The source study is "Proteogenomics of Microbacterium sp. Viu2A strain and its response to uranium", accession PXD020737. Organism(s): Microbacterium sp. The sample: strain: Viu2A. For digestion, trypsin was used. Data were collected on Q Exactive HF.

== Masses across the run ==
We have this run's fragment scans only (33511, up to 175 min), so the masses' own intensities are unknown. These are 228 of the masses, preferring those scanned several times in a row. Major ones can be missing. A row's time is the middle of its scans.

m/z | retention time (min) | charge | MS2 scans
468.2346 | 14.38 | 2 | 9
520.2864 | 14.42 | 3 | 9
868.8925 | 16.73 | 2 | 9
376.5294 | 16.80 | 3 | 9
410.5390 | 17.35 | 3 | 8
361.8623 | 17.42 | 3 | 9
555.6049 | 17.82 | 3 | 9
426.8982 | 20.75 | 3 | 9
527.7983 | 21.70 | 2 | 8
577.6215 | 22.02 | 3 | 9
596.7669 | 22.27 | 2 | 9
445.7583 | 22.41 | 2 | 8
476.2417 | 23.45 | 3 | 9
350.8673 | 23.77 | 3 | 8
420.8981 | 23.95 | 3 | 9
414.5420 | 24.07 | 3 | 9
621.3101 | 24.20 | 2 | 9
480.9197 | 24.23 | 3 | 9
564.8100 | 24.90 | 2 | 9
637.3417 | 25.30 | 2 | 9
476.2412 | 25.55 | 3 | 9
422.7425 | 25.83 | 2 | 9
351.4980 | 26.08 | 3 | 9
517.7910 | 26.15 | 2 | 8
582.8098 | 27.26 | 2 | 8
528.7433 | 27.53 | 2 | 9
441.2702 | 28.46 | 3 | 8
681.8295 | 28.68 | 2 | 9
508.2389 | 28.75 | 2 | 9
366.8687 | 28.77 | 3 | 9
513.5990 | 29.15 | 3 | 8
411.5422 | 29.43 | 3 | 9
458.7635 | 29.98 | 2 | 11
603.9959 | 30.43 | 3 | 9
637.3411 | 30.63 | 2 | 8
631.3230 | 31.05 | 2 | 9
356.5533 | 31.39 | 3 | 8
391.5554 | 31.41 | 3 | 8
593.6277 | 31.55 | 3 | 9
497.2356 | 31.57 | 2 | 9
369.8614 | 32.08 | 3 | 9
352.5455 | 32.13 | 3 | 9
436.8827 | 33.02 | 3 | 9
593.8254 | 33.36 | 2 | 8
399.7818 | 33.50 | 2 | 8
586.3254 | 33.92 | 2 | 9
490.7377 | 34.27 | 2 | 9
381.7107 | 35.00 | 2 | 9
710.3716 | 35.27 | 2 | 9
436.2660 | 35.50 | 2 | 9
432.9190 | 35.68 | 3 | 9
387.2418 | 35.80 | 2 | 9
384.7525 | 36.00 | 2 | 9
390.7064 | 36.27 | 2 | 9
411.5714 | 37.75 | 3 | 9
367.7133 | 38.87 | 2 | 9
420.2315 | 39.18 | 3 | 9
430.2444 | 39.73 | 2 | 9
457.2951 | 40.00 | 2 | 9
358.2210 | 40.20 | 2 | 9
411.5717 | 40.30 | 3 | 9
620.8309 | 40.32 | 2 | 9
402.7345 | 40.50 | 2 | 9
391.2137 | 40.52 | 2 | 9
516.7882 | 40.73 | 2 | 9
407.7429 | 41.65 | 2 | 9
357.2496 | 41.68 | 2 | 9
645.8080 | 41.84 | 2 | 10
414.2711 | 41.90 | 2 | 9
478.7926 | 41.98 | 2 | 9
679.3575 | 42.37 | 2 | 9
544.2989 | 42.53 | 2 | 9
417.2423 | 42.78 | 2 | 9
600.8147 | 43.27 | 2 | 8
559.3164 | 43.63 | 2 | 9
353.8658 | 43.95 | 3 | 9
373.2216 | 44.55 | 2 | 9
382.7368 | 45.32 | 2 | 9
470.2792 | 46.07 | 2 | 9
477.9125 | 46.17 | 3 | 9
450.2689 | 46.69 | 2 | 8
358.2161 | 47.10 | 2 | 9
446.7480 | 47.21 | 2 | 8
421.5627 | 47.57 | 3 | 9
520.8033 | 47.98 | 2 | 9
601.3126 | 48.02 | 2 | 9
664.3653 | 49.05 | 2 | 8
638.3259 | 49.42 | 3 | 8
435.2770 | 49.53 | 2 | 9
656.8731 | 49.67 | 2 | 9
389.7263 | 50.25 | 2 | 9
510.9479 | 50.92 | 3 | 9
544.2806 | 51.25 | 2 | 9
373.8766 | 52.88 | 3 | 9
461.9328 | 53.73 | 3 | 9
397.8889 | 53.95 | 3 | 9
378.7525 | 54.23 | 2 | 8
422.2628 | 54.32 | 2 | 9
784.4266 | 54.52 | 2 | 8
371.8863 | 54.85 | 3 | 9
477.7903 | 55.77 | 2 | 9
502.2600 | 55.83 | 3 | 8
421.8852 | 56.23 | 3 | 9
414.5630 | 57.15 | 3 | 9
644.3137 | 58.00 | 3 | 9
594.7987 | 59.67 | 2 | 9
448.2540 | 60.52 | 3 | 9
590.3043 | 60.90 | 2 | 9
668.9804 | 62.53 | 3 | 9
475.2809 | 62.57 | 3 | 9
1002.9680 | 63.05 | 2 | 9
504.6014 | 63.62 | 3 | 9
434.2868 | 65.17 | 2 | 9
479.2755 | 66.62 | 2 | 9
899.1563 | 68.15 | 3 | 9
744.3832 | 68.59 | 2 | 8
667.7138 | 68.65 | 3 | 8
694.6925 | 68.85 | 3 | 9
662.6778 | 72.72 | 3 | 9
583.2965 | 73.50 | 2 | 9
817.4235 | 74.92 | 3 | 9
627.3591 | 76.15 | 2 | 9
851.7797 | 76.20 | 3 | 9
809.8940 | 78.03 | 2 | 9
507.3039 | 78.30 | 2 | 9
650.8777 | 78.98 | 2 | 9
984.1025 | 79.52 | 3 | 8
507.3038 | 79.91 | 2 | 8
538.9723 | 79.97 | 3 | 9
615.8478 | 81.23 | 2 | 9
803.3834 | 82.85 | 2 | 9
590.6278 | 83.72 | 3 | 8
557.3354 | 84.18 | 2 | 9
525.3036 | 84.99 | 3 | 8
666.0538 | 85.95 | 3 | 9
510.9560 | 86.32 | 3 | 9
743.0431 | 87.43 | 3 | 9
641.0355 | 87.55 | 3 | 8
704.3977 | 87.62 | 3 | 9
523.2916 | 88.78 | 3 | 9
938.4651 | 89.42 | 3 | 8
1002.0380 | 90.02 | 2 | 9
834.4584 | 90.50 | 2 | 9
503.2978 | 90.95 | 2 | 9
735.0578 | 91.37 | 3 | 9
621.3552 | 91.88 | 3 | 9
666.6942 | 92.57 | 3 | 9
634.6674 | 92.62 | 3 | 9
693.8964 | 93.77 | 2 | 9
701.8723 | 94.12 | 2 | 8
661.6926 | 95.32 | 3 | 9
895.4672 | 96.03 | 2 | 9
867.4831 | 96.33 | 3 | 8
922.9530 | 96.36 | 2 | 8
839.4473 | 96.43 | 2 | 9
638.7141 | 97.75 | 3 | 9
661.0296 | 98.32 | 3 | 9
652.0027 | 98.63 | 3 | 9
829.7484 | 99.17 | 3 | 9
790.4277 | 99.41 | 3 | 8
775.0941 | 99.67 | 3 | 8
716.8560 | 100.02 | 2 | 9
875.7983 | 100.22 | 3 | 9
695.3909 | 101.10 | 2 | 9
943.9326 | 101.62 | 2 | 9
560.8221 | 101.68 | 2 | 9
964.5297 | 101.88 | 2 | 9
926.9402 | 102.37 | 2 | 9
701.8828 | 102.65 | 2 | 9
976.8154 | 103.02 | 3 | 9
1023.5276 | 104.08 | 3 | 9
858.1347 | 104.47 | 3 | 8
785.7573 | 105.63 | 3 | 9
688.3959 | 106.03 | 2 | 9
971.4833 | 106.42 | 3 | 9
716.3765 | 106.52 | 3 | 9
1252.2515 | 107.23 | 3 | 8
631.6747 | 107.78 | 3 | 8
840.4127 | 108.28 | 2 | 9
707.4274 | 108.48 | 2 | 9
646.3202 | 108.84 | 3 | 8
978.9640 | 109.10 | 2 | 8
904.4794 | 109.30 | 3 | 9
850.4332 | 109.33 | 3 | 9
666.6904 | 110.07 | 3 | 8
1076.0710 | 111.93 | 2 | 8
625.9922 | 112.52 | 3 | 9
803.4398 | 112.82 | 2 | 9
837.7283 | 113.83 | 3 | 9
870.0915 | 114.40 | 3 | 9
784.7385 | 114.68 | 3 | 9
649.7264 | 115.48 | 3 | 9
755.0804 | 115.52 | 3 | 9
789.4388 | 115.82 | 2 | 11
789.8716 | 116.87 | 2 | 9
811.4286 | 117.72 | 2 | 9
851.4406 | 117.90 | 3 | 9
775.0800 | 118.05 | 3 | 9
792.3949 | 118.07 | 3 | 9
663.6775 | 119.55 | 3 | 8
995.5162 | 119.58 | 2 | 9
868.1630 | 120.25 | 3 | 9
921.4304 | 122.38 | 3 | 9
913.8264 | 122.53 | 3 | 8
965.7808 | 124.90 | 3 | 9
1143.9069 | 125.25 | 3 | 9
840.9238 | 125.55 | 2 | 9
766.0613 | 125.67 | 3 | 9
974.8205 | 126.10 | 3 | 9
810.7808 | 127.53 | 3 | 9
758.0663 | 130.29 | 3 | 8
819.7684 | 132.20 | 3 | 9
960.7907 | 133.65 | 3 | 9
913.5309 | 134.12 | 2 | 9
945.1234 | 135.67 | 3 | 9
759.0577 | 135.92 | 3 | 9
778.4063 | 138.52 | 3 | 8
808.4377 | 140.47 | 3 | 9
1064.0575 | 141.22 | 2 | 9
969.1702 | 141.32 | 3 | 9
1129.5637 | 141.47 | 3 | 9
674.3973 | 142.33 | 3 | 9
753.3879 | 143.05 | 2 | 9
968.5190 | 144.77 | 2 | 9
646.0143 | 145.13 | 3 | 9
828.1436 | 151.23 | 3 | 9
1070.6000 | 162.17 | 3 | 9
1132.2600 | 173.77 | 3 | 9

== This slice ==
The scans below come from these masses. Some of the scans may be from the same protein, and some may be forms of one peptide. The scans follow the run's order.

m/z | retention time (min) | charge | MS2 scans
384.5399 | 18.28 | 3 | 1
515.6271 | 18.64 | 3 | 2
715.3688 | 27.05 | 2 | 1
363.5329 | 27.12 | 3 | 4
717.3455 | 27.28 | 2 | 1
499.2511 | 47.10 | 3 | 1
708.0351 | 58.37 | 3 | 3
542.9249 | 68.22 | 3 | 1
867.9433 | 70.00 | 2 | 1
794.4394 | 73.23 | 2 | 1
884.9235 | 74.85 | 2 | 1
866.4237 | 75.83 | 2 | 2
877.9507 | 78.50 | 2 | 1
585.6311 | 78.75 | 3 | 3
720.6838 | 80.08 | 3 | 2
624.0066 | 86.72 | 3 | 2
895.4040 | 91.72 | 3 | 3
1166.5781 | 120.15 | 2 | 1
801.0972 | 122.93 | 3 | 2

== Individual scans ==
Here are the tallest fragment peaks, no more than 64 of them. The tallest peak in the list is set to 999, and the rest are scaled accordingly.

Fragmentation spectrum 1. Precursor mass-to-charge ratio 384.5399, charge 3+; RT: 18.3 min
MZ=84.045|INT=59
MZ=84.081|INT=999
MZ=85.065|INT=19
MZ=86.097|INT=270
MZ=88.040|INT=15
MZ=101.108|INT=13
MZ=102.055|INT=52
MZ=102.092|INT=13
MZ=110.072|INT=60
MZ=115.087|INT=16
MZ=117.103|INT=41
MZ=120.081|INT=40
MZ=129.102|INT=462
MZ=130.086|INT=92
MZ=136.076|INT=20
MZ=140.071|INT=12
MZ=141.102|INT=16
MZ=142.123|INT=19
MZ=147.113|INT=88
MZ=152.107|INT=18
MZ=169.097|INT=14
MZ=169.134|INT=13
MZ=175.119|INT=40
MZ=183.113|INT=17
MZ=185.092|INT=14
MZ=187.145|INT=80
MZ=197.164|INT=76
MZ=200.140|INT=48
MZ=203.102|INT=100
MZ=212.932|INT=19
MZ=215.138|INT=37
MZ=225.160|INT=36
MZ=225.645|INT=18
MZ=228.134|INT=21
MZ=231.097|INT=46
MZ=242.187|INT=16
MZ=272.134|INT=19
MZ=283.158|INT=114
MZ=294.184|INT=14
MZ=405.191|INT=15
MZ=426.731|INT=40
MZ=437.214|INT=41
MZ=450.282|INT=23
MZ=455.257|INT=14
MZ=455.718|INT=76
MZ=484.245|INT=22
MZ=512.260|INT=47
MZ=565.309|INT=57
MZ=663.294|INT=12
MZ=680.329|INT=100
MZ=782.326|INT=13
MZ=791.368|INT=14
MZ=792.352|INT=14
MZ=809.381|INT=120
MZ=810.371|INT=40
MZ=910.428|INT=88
Hits:
- KLTEDDRFK [very strong]
Protein: Extracellular solute-binding protein (F6W70_02285, A0AAD3X520, Microbacterium maritypicum)
Explained peaks: 84.045 imm(E-H2O), 84.081 imm(K-NH3), 86.097 imm(L/I), 88.040 imm(D), 101.108 a(1)+, 102.055 imm(E), 120.081 imm(F), 129.102 y(1)-H2O+, 130.086 y(1)-NH3+, 147.113 y(1)+, 225.160 b(2)-NH3+, 225.645 y(3)++, 242.187 b(2)+, 283.158 y(4)++, 294.184 y(2)+, 405.191 y(6)++, 450.282 y(3)+, 455.257 b(4)-NH3+, 455.718 y(7)++, 512.260 y(8)++, 565.309 y(4)+, 680.329 y(5)+, 791.368 y(6)-H2O+, 792.352 y(6)-NH3+, 809.381 y(6)+, 910.428 y(7)+

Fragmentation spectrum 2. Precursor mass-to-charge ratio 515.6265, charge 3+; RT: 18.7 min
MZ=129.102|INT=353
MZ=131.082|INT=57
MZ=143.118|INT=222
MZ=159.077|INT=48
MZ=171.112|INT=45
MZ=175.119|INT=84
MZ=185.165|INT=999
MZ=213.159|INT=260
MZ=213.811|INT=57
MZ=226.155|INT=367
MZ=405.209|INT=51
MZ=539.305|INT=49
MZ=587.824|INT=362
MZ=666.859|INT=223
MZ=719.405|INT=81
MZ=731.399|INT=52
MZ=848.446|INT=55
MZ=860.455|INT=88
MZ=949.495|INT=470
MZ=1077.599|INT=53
Hits:
- LVSAPKTESVKTER [very strong]
Protein: RNA helicase (F6W70_05590, A0AAD3X5I7, Microbacterium maritypicum)
Explained peaks: 131.082 int(SA-CO), 159.077 int(SA), 175.119 y(1)+, 185.165 a(2)+, 213.159 b(2)+, 226.155 int(PK), 405.209 y(3)+, 587.824 y(10)++, 666.859 y(12)++, 719.405 y(6)+, 848.446 y(7)+, 949.495 y(8)+, 1077.599 y(9)+

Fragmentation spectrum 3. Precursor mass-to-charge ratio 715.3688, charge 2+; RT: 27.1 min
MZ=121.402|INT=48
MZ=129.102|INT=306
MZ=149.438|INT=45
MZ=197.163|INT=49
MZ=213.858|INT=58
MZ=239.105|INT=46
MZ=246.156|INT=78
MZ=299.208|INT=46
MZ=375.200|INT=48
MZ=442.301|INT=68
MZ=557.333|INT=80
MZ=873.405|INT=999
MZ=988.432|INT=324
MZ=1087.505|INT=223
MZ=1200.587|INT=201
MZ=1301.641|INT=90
Hits:
- KTLVDPNATDEAR [very strong]
Protein: Small ribosomal subunit protein uS14 (rpsN, A0A147F112, Microbacterium testaceum)
Explained peaks: 246.156 y(2)+, 375.200 y(3)+, 442.301 b(4)+, 557.333 b(5)+, 873.405 y(8)+, 988.432 y(9)+, 1087.505 y(10)+, 1200.587 y(11)+, 1301.641 y(12)+

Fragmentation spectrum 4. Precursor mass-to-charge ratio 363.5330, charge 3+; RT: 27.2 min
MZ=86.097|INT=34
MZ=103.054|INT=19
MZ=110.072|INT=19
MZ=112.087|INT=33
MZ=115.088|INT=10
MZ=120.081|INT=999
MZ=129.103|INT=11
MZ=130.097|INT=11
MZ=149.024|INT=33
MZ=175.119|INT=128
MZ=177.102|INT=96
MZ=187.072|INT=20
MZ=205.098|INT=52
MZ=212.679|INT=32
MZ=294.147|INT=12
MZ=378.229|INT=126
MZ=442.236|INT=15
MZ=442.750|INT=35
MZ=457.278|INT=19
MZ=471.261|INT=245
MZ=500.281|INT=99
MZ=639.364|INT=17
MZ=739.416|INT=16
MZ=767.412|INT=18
Hits:
- FGEVRPVER [very strong]
Protein: Glutamate-1-semialdehyde 2,1-aminomutase (hemL, A0AAD3X307, Microbacterium maritypicum)
Explained peaks: 112.087 imm(R-NH3), 120.081 imm(F), 175.119 y(1)+, 177.102 a(2)+, 187.072 int(GE), 205.098 b(2)+, 378.229 y(6)++, 442.750 y(7)++, 471.261 y(8)++, 500.281 y(4)+, 767.412 b(7)-H2O+

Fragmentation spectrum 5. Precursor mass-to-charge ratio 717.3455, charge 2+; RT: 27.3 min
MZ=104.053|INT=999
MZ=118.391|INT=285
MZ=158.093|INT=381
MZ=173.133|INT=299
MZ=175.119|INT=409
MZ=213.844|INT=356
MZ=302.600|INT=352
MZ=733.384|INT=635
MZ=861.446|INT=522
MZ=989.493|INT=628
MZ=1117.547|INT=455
Hits:
- NAMQQQSQTLER [strong]
Protein: GNAT family N-acetyltransferase (F6W70_13395, A0AAD3ZY82, Microbacterium maritypicum)
Explained peaks: 104.053 imm(M), 158.093 a(2)+, 175.119 y(1)+, 733.384 y(6)+, 861.446 y(7)+, 989.493 y(8)+, 1117.547 y(9)+

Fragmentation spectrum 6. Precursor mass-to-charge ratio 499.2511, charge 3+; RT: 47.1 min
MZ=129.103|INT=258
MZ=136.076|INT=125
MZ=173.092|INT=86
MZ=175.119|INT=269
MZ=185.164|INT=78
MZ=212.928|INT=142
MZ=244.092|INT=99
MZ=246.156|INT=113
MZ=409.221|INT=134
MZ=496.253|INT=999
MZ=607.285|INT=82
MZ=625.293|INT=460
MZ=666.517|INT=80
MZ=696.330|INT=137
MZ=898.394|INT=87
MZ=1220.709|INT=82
Hits:
- LKNELSDAESYAR [very strong]
Protein: DNA 3'-5' helicase (PWF71_04700, A0AAJ5VD16, Microbacterium maritypicum)
Explained peaks: 136.076 imm(Y), 175.119 y(1)+, 244.092 int(NE), 246.156 y(2)+, 409.221 y(3)+, 496.253 y(4)+, 607.285 y(5)-H2O+, 625.293 y(5)+, 696.330 y(6)+, 898.394 y(8)+

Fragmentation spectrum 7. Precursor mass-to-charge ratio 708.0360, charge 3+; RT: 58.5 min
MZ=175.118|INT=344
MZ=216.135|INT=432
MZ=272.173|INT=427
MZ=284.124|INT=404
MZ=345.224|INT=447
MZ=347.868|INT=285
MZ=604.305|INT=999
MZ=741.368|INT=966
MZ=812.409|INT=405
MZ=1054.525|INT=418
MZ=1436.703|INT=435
Hits:
- SKGNVVTPADVLEAHGSDAVR [strong]
Protein: Valine--tRNA ligase (valS, A0AAD3X5E4, Microbacterium maritypicum)
Explained peaks: 175.118 y(1)+, 216.135 b(2)+, 284.124 int(PAD), 345.224 y(3)+, 604.305 y(6)+, 741.368 y(7)+, 812.409 y(8)+, 1054.525 y(10)+, 1436.703 y(14)+

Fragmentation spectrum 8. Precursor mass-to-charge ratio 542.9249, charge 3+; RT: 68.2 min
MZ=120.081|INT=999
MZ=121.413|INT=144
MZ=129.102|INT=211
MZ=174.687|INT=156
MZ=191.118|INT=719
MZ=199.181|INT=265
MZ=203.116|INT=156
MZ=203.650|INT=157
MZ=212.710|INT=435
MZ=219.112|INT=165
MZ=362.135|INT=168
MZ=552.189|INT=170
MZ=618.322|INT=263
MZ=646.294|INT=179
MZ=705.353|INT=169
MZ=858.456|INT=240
Hits:
- TGDYDLVSASGDASLR [weak]
Protein: Extracellular solute-binding protein (F6W70_02285, A0AAD3X520, Microbacterium maritypicum), if the peptide is right
Explained peaks: 552.189 b(5)+, 618.322 y(6)+, 705.353 y(7)+

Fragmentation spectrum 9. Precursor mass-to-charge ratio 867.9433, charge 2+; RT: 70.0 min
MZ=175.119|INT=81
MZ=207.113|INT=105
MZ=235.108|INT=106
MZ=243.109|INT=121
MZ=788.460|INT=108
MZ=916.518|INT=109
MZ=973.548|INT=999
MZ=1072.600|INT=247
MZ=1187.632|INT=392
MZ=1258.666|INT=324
Hits:
- AYNQADVGQASAALSLR [very strong]
Protein: Valine--tRNA ligase (valS, A0AAD3X5E4, Microbacterium maritypicum)
Explained peaks: 175.119 y(1)+, 207.113 a(2)+, 235.108 b(2)+, 243.109 int(NQ), 788.460 y(8)+, 916.518 y(9)+, 973.548 y(10)+, 1072.600 y(11)+, 1187.632 y(12)+, 1258.666 y(13)+

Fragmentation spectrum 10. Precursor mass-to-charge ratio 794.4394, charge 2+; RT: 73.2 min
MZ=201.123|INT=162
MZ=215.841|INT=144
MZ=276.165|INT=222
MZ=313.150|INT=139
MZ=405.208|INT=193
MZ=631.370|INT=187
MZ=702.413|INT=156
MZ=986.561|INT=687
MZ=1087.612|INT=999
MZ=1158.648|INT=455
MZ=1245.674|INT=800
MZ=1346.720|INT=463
Hits:
- AAVTSATGNLALIETR [very strong]
Protein: DUF1684 domain-containing protein (PWF71_17405, A0AAJ5VB95, Microbacterium maritypicum)
Explained peaks: 201.123 int(VT), 276.165 y(2)+, 405.208 y(3)+, 631.370 y(5)+, 702.413 y(6)+, 986.561 y(9)+, 1087.612 y(10)+, 1158.648 y(11)+, 1245.674 y(12)+, 1346.720 y(13)+

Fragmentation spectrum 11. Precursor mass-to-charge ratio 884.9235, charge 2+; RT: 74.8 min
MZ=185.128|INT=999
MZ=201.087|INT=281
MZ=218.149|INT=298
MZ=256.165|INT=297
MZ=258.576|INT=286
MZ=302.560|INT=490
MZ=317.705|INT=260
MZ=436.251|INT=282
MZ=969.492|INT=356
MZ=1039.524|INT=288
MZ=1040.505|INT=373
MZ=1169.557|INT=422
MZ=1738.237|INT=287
Hits:
- IAAETDEAGEQAFAFAK [strong]
Protein: Amino acid ABC transporter substrate-binding protein (F6W70_03280, A0AAD3ZYY4, Microbacterium maritypicum)
Explained peaks: 185.128 b(2)+, 201.087 int(AE), 218.149 y(2)+, 256.165 b(3)+, 436.251 y(4)+, 1039.524 y(10)+

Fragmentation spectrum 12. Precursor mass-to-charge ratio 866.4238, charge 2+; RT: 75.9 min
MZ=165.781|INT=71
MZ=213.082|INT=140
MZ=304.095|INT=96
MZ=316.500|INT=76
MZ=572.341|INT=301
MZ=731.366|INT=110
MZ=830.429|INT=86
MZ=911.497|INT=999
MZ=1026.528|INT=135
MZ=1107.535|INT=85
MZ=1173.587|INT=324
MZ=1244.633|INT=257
Hits:
- LGMDAAFDPQNPTQVK [strong]
Protein: Valine--tRNA ligase (valS, A0AAD3X5E4, Microbacterium maritypicum)
Explained peaks: 304.095 int(GMD), 572.341 y(5)+, 911.497 y(8)+, 1026.528 y(9)+, 1173.587 y(10)+, 1244.633 y(11)+

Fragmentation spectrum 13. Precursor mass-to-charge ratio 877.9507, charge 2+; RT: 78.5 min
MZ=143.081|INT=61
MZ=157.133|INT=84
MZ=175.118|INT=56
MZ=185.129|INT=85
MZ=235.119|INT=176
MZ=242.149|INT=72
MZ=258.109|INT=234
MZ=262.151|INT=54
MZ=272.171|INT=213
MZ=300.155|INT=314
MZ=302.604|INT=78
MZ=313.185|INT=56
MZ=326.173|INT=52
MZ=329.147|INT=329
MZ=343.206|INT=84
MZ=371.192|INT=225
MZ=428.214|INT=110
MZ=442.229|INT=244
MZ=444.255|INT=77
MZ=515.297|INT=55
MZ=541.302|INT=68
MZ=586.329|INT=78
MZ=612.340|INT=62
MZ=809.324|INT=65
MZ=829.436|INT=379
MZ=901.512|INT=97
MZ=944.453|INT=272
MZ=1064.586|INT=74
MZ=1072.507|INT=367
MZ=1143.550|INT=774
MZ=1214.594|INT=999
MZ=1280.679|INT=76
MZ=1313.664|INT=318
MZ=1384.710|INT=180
Hits:
- ALDAAVAAQDGWAATAPR [strong]
Protein: NAD-dependent succinate-semialdehyde dehydrogenase (NMQ05_14295, A0ACD4B3R4, Microbacterium maritypicum)
Explained peaks: 143.081 int(AA), 157.133 a(2)+, 175.118 y(1)+, 185.129 b(2)+, 242.149 int(AAV), 258.109 int(DAA), 272.171 y(2)+, 300.155 b(3)+, 313.185 int(AAVA), 343.206 y(3)+, 371.192 b(4)+, 442.229 b(5)+, 444.255 y(4)+, 515.297 y(5)+, 541.302 b(6)+, 586.329 y(6)+, 612.340 b(7)+, 829.436 y(8)+, 944.453 y(9)+, 1072.507 y(10)+, 1143.550 y(11)+, 1214.594 y(12)+, 1313.664 y(13)+, 1384.710 y(14)+

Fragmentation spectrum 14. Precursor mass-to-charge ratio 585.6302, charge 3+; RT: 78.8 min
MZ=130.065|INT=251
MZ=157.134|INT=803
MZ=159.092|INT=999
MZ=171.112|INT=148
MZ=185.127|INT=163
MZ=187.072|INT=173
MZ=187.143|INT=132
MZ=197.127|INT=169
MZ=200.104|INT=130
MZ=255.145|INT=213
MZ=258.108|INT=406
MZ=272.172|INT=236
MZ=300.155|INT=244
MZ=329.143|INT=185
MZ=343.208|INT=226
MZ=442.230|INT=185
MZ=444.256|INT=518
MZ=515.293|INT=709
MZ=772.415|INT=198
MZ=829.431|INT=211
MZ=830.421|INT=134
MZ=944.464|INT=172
The same neutral mass as scan 13, in a different charge state and at about the same time. Shared peaks include scan 13's b(3)+, b(5)+, y(2)+, y(3)+, y(4)+, y(5)+, y(8)+ and y(9)+.
Hits:
- ALDAAVAAQDGWAATAPR [very strong]
Protein: NAD-dependent succinate-semialdehyde dehydrogenase (NMQ05_14295, A0ACD4B3R4, Microbacterium maritypicum)
Explained peaks: 157.134 a(2)+, 159.092 imm(W), 171.112 int(AV), 185.127 b(2)+, 187.072 int(DA), 200.104 int(AQ), 255.145 y(2)-NH3+, 258.108 int(DAA), 272.172 y(2)+, 300.155 b(3)+, 343.208 y(3)+, 442.230 b(5)+, 444.256 y(4)+, 515.293 y(5)+, 772.415 y(7)+, 829.431 y(8)+, 944.464 y(9)+

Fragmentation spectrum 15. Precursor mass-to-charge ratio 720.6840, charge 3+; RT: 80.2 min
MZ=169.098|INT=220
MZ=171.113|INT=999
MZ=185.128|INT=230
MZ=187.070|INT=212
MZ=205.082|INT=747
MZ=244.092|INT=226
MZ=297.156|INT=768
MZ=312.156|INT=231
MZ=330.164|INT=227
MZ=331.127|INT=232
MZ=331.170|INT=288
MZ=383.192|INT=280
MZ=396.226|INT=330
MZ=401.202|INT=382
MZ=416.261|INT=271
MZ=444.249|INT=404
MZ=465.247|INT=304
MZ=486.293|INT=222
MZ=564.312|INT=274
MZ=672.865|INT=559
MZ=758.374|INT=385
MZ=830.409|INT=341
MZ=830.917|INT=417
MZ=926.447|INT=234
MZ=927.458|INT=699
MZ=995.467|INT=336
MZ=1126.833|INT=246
Hits:
- AVSDQAEDGALTDWREAVAR [strong]
Protein: Nucleoside phosphorylase (F6W70_13165, A0AAD3X2L2, Microbacterium maritypicum)
Explained peaks: 171.113 b(2)+, 244.092 int(DGA), 312.156 int(LTD-H2O), 330.164 int(LTD), 331.127 int(SDQ), 401.202 int(ALTD), 416.261 y(4)+, 444.249 y(7)++, 830.409 y(15)++, 830.917 y(15)++ iso1, 995.467 y(18)++

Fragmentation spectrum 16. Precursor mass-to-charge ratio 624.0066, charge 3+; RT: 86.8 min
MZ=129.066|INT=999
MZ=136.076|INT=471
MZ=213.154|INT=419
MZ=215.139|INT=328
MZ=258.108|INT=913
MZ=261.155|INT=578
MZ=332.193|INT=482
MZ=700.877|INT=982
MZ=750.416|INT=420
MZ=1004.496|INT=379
Hits:
- AGELVDDAVGRGATLLAGGK [strong]
Protein: NAD-dependent succinate-semialdehyde dehydrogenase (NMQ05_14295, A0ACD4B3R4, Microbacterium maritypicum)
Explained peaks: 129.066 b(2)+, 215.139 int(TL), 258.108 b(3)+, 261.155 y(3)+, 332.193 y(4)+, 700.877 y(15)++, 750.416 y(16)++

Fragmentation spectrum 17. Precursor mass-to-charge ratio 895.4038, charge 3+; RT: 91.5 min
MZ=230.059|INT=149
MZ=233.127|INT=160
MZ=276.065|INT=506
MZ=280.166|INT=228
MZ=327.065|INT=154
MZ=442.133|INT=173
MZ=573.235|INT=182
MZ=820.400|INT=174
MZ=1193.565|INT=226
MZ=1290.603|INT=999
Hits:
- C[+57.0215]DPSLPYTPDFTPPFEGGDNKSSR [weak]
Protein: Valine--tRNA ligase (valS, A0AAD3X5E4, Microbacterium maritypicum), if the peptide is right
Explained peaks: 276.065 b(2)+, 442.133 b(4)-H2O+, 573.235 b(5)+, 820.400 y(8)+, 1193.565 y(11)+, 1290.603 y(12)+

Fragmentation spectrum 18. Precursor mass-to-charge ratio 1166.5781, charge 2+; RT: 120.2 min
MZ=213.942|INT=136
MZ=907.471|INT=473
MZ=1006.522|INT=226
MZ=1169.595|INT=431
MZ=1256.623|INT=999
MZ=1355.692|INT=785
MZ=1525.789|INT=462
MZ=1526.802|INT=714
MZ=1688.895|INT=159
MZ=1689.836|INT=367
Hits:
- LANDTEYGLVSYVFTENLQR [strong]
Protein: NAD-dependent succinate-semialdehyde dehydrogenase (NMQ05_14295, A0ACD4B3R4, Microbacterium maritypicum)
Explained peaks: 907.471 y(7)+, 1006.522 y(8)+, 1169.595 y(9)+, 1256.623 y(10)+, 1355.692 y(11)+, 1525.789 y(13)+, 1526.802 y(13)+ iso1, 1688.895 y(14)+

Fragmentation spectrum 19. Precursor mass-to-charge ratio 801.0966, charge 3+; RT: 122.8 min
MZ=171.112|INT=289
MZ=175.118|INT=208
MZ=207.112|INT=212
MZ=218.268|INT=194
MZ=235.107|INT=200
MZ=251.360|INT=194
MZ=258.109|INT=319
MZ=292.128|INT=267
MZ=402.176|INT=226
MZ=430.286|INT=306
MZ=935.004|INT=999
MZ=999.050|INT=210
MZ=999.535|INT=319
Hits:
- GLSFGAPTEGEVELATLIADRVR [weak]
Protein: Glutamate-1-semialdehyde 2,1-aminomutase (hemL, A0AAD3X307, Microbacterium maritypicum), if the peptide is right
Explained peaks: 171.112 b(2)+, 175.118 y(1)+, 207.112 int(SF-CO), 235.107 int(SF), 292.128 int(SFG), 430.286 y(3)+, 935.004 y(17)++

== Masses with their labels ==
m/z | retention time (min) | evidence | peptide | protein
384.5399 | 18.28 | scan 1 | KLTEDDRFK | Extracellular solute-binding protein (A0AAD3X520)
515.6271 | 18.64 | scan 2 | LVSAPKTESVKTER | RNA helicase (A0AAD3X5I7)
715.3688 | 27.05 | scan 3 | KTLVDPNATDEAR | rpsN
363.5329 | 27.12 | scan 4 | FGEVRPVER | hemL
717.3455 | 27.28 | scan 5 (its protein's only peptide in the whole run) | NAMQQQSQTLER | GNAT family N-acetyltransferase (A0AAD3ZY82) (rests on one peptide)
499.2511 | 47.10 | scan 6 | LKNELSDAESYAR | DNA 3'-5' helicase (A0AAJ5VD16)
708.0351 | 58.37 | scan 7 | SKGNVVTPADVLEAHGSDAVR | valS
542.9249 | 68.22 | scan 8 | TGDYDLVSASGDASLR (uncertain) | Extracellular solute-binding protein (A0AAD3X520), if the peptide is right
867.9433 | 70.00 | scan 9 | AYNQADVGQASAALSLR | valS
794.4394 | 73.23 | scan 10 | AAVTSATGNLALIETR | DUF1684 domain-containing protein (A0AAJ5VB95)
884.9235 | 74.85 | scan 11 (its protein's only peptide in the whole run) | IAAETDEAGEQAFAFAK | Amino acid ABC transporter substrate-binding protein (A0AAD3ZYY4) (rests on one peptide)
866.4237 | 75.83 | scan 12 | LGMDAAFDPQNPTQVK | valS
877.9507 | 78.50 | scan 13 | ALDAAVAAQDGWAATAPR | NAD-dependent succinate-semialdehyde dehydrogenase (A0ACD4B3R4)
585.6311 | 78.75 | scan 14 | ALDAAVAAQDGWAATAPR | NAD-dependent succinate-semialdehyde dehydrogenase (A0ACD4B3R4)
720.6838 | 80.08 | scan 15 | AVSDQAEDGALTDWREAVAR | Nucleoside phosphorylase (A0AAD3X2L2)
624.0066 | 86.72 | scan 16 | AGELVDDAVGRGATLLAGGK | NAD-dependent succinate-semialdehyde dehydrogenase (A0ACD4B3R4)
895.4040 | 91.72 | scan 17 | C[+57.0215]DPSLPYTPDFTPPFEGGDNKSSR (uncertain) | valS, if the peptide is right
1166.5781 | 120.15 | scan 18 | LANDTEYGLVSYVFTENLQR | NAD-dependent succinate-semialdehyde dehydrogenase (A0ACD4B3R4)
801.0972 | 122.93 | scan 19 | GLSFGAPTEGEVELATLIADRVR (uncertain) | hemL, if the peptide is right

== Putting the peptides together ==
- Scans 7, 9 and 12: 3 peptides of Valine--tRNA ligase (valS, A0AAD3X5E4, Microbacterium maritypicum). These scans cover residues 606-626, 634-649 and 730-746 of its 871 residues. Scan 17 may belong here too.
- Scans 13, 14, 16 and 18: 3 peptides of NAD-dependent succinate-semialdehyde dehydrogenase (NMQ05_14295, A0ACD4B3R4, Microbacterium maritypicum). These scans cover residues 57-74, 345-364 and 411-430 of its 488 residues.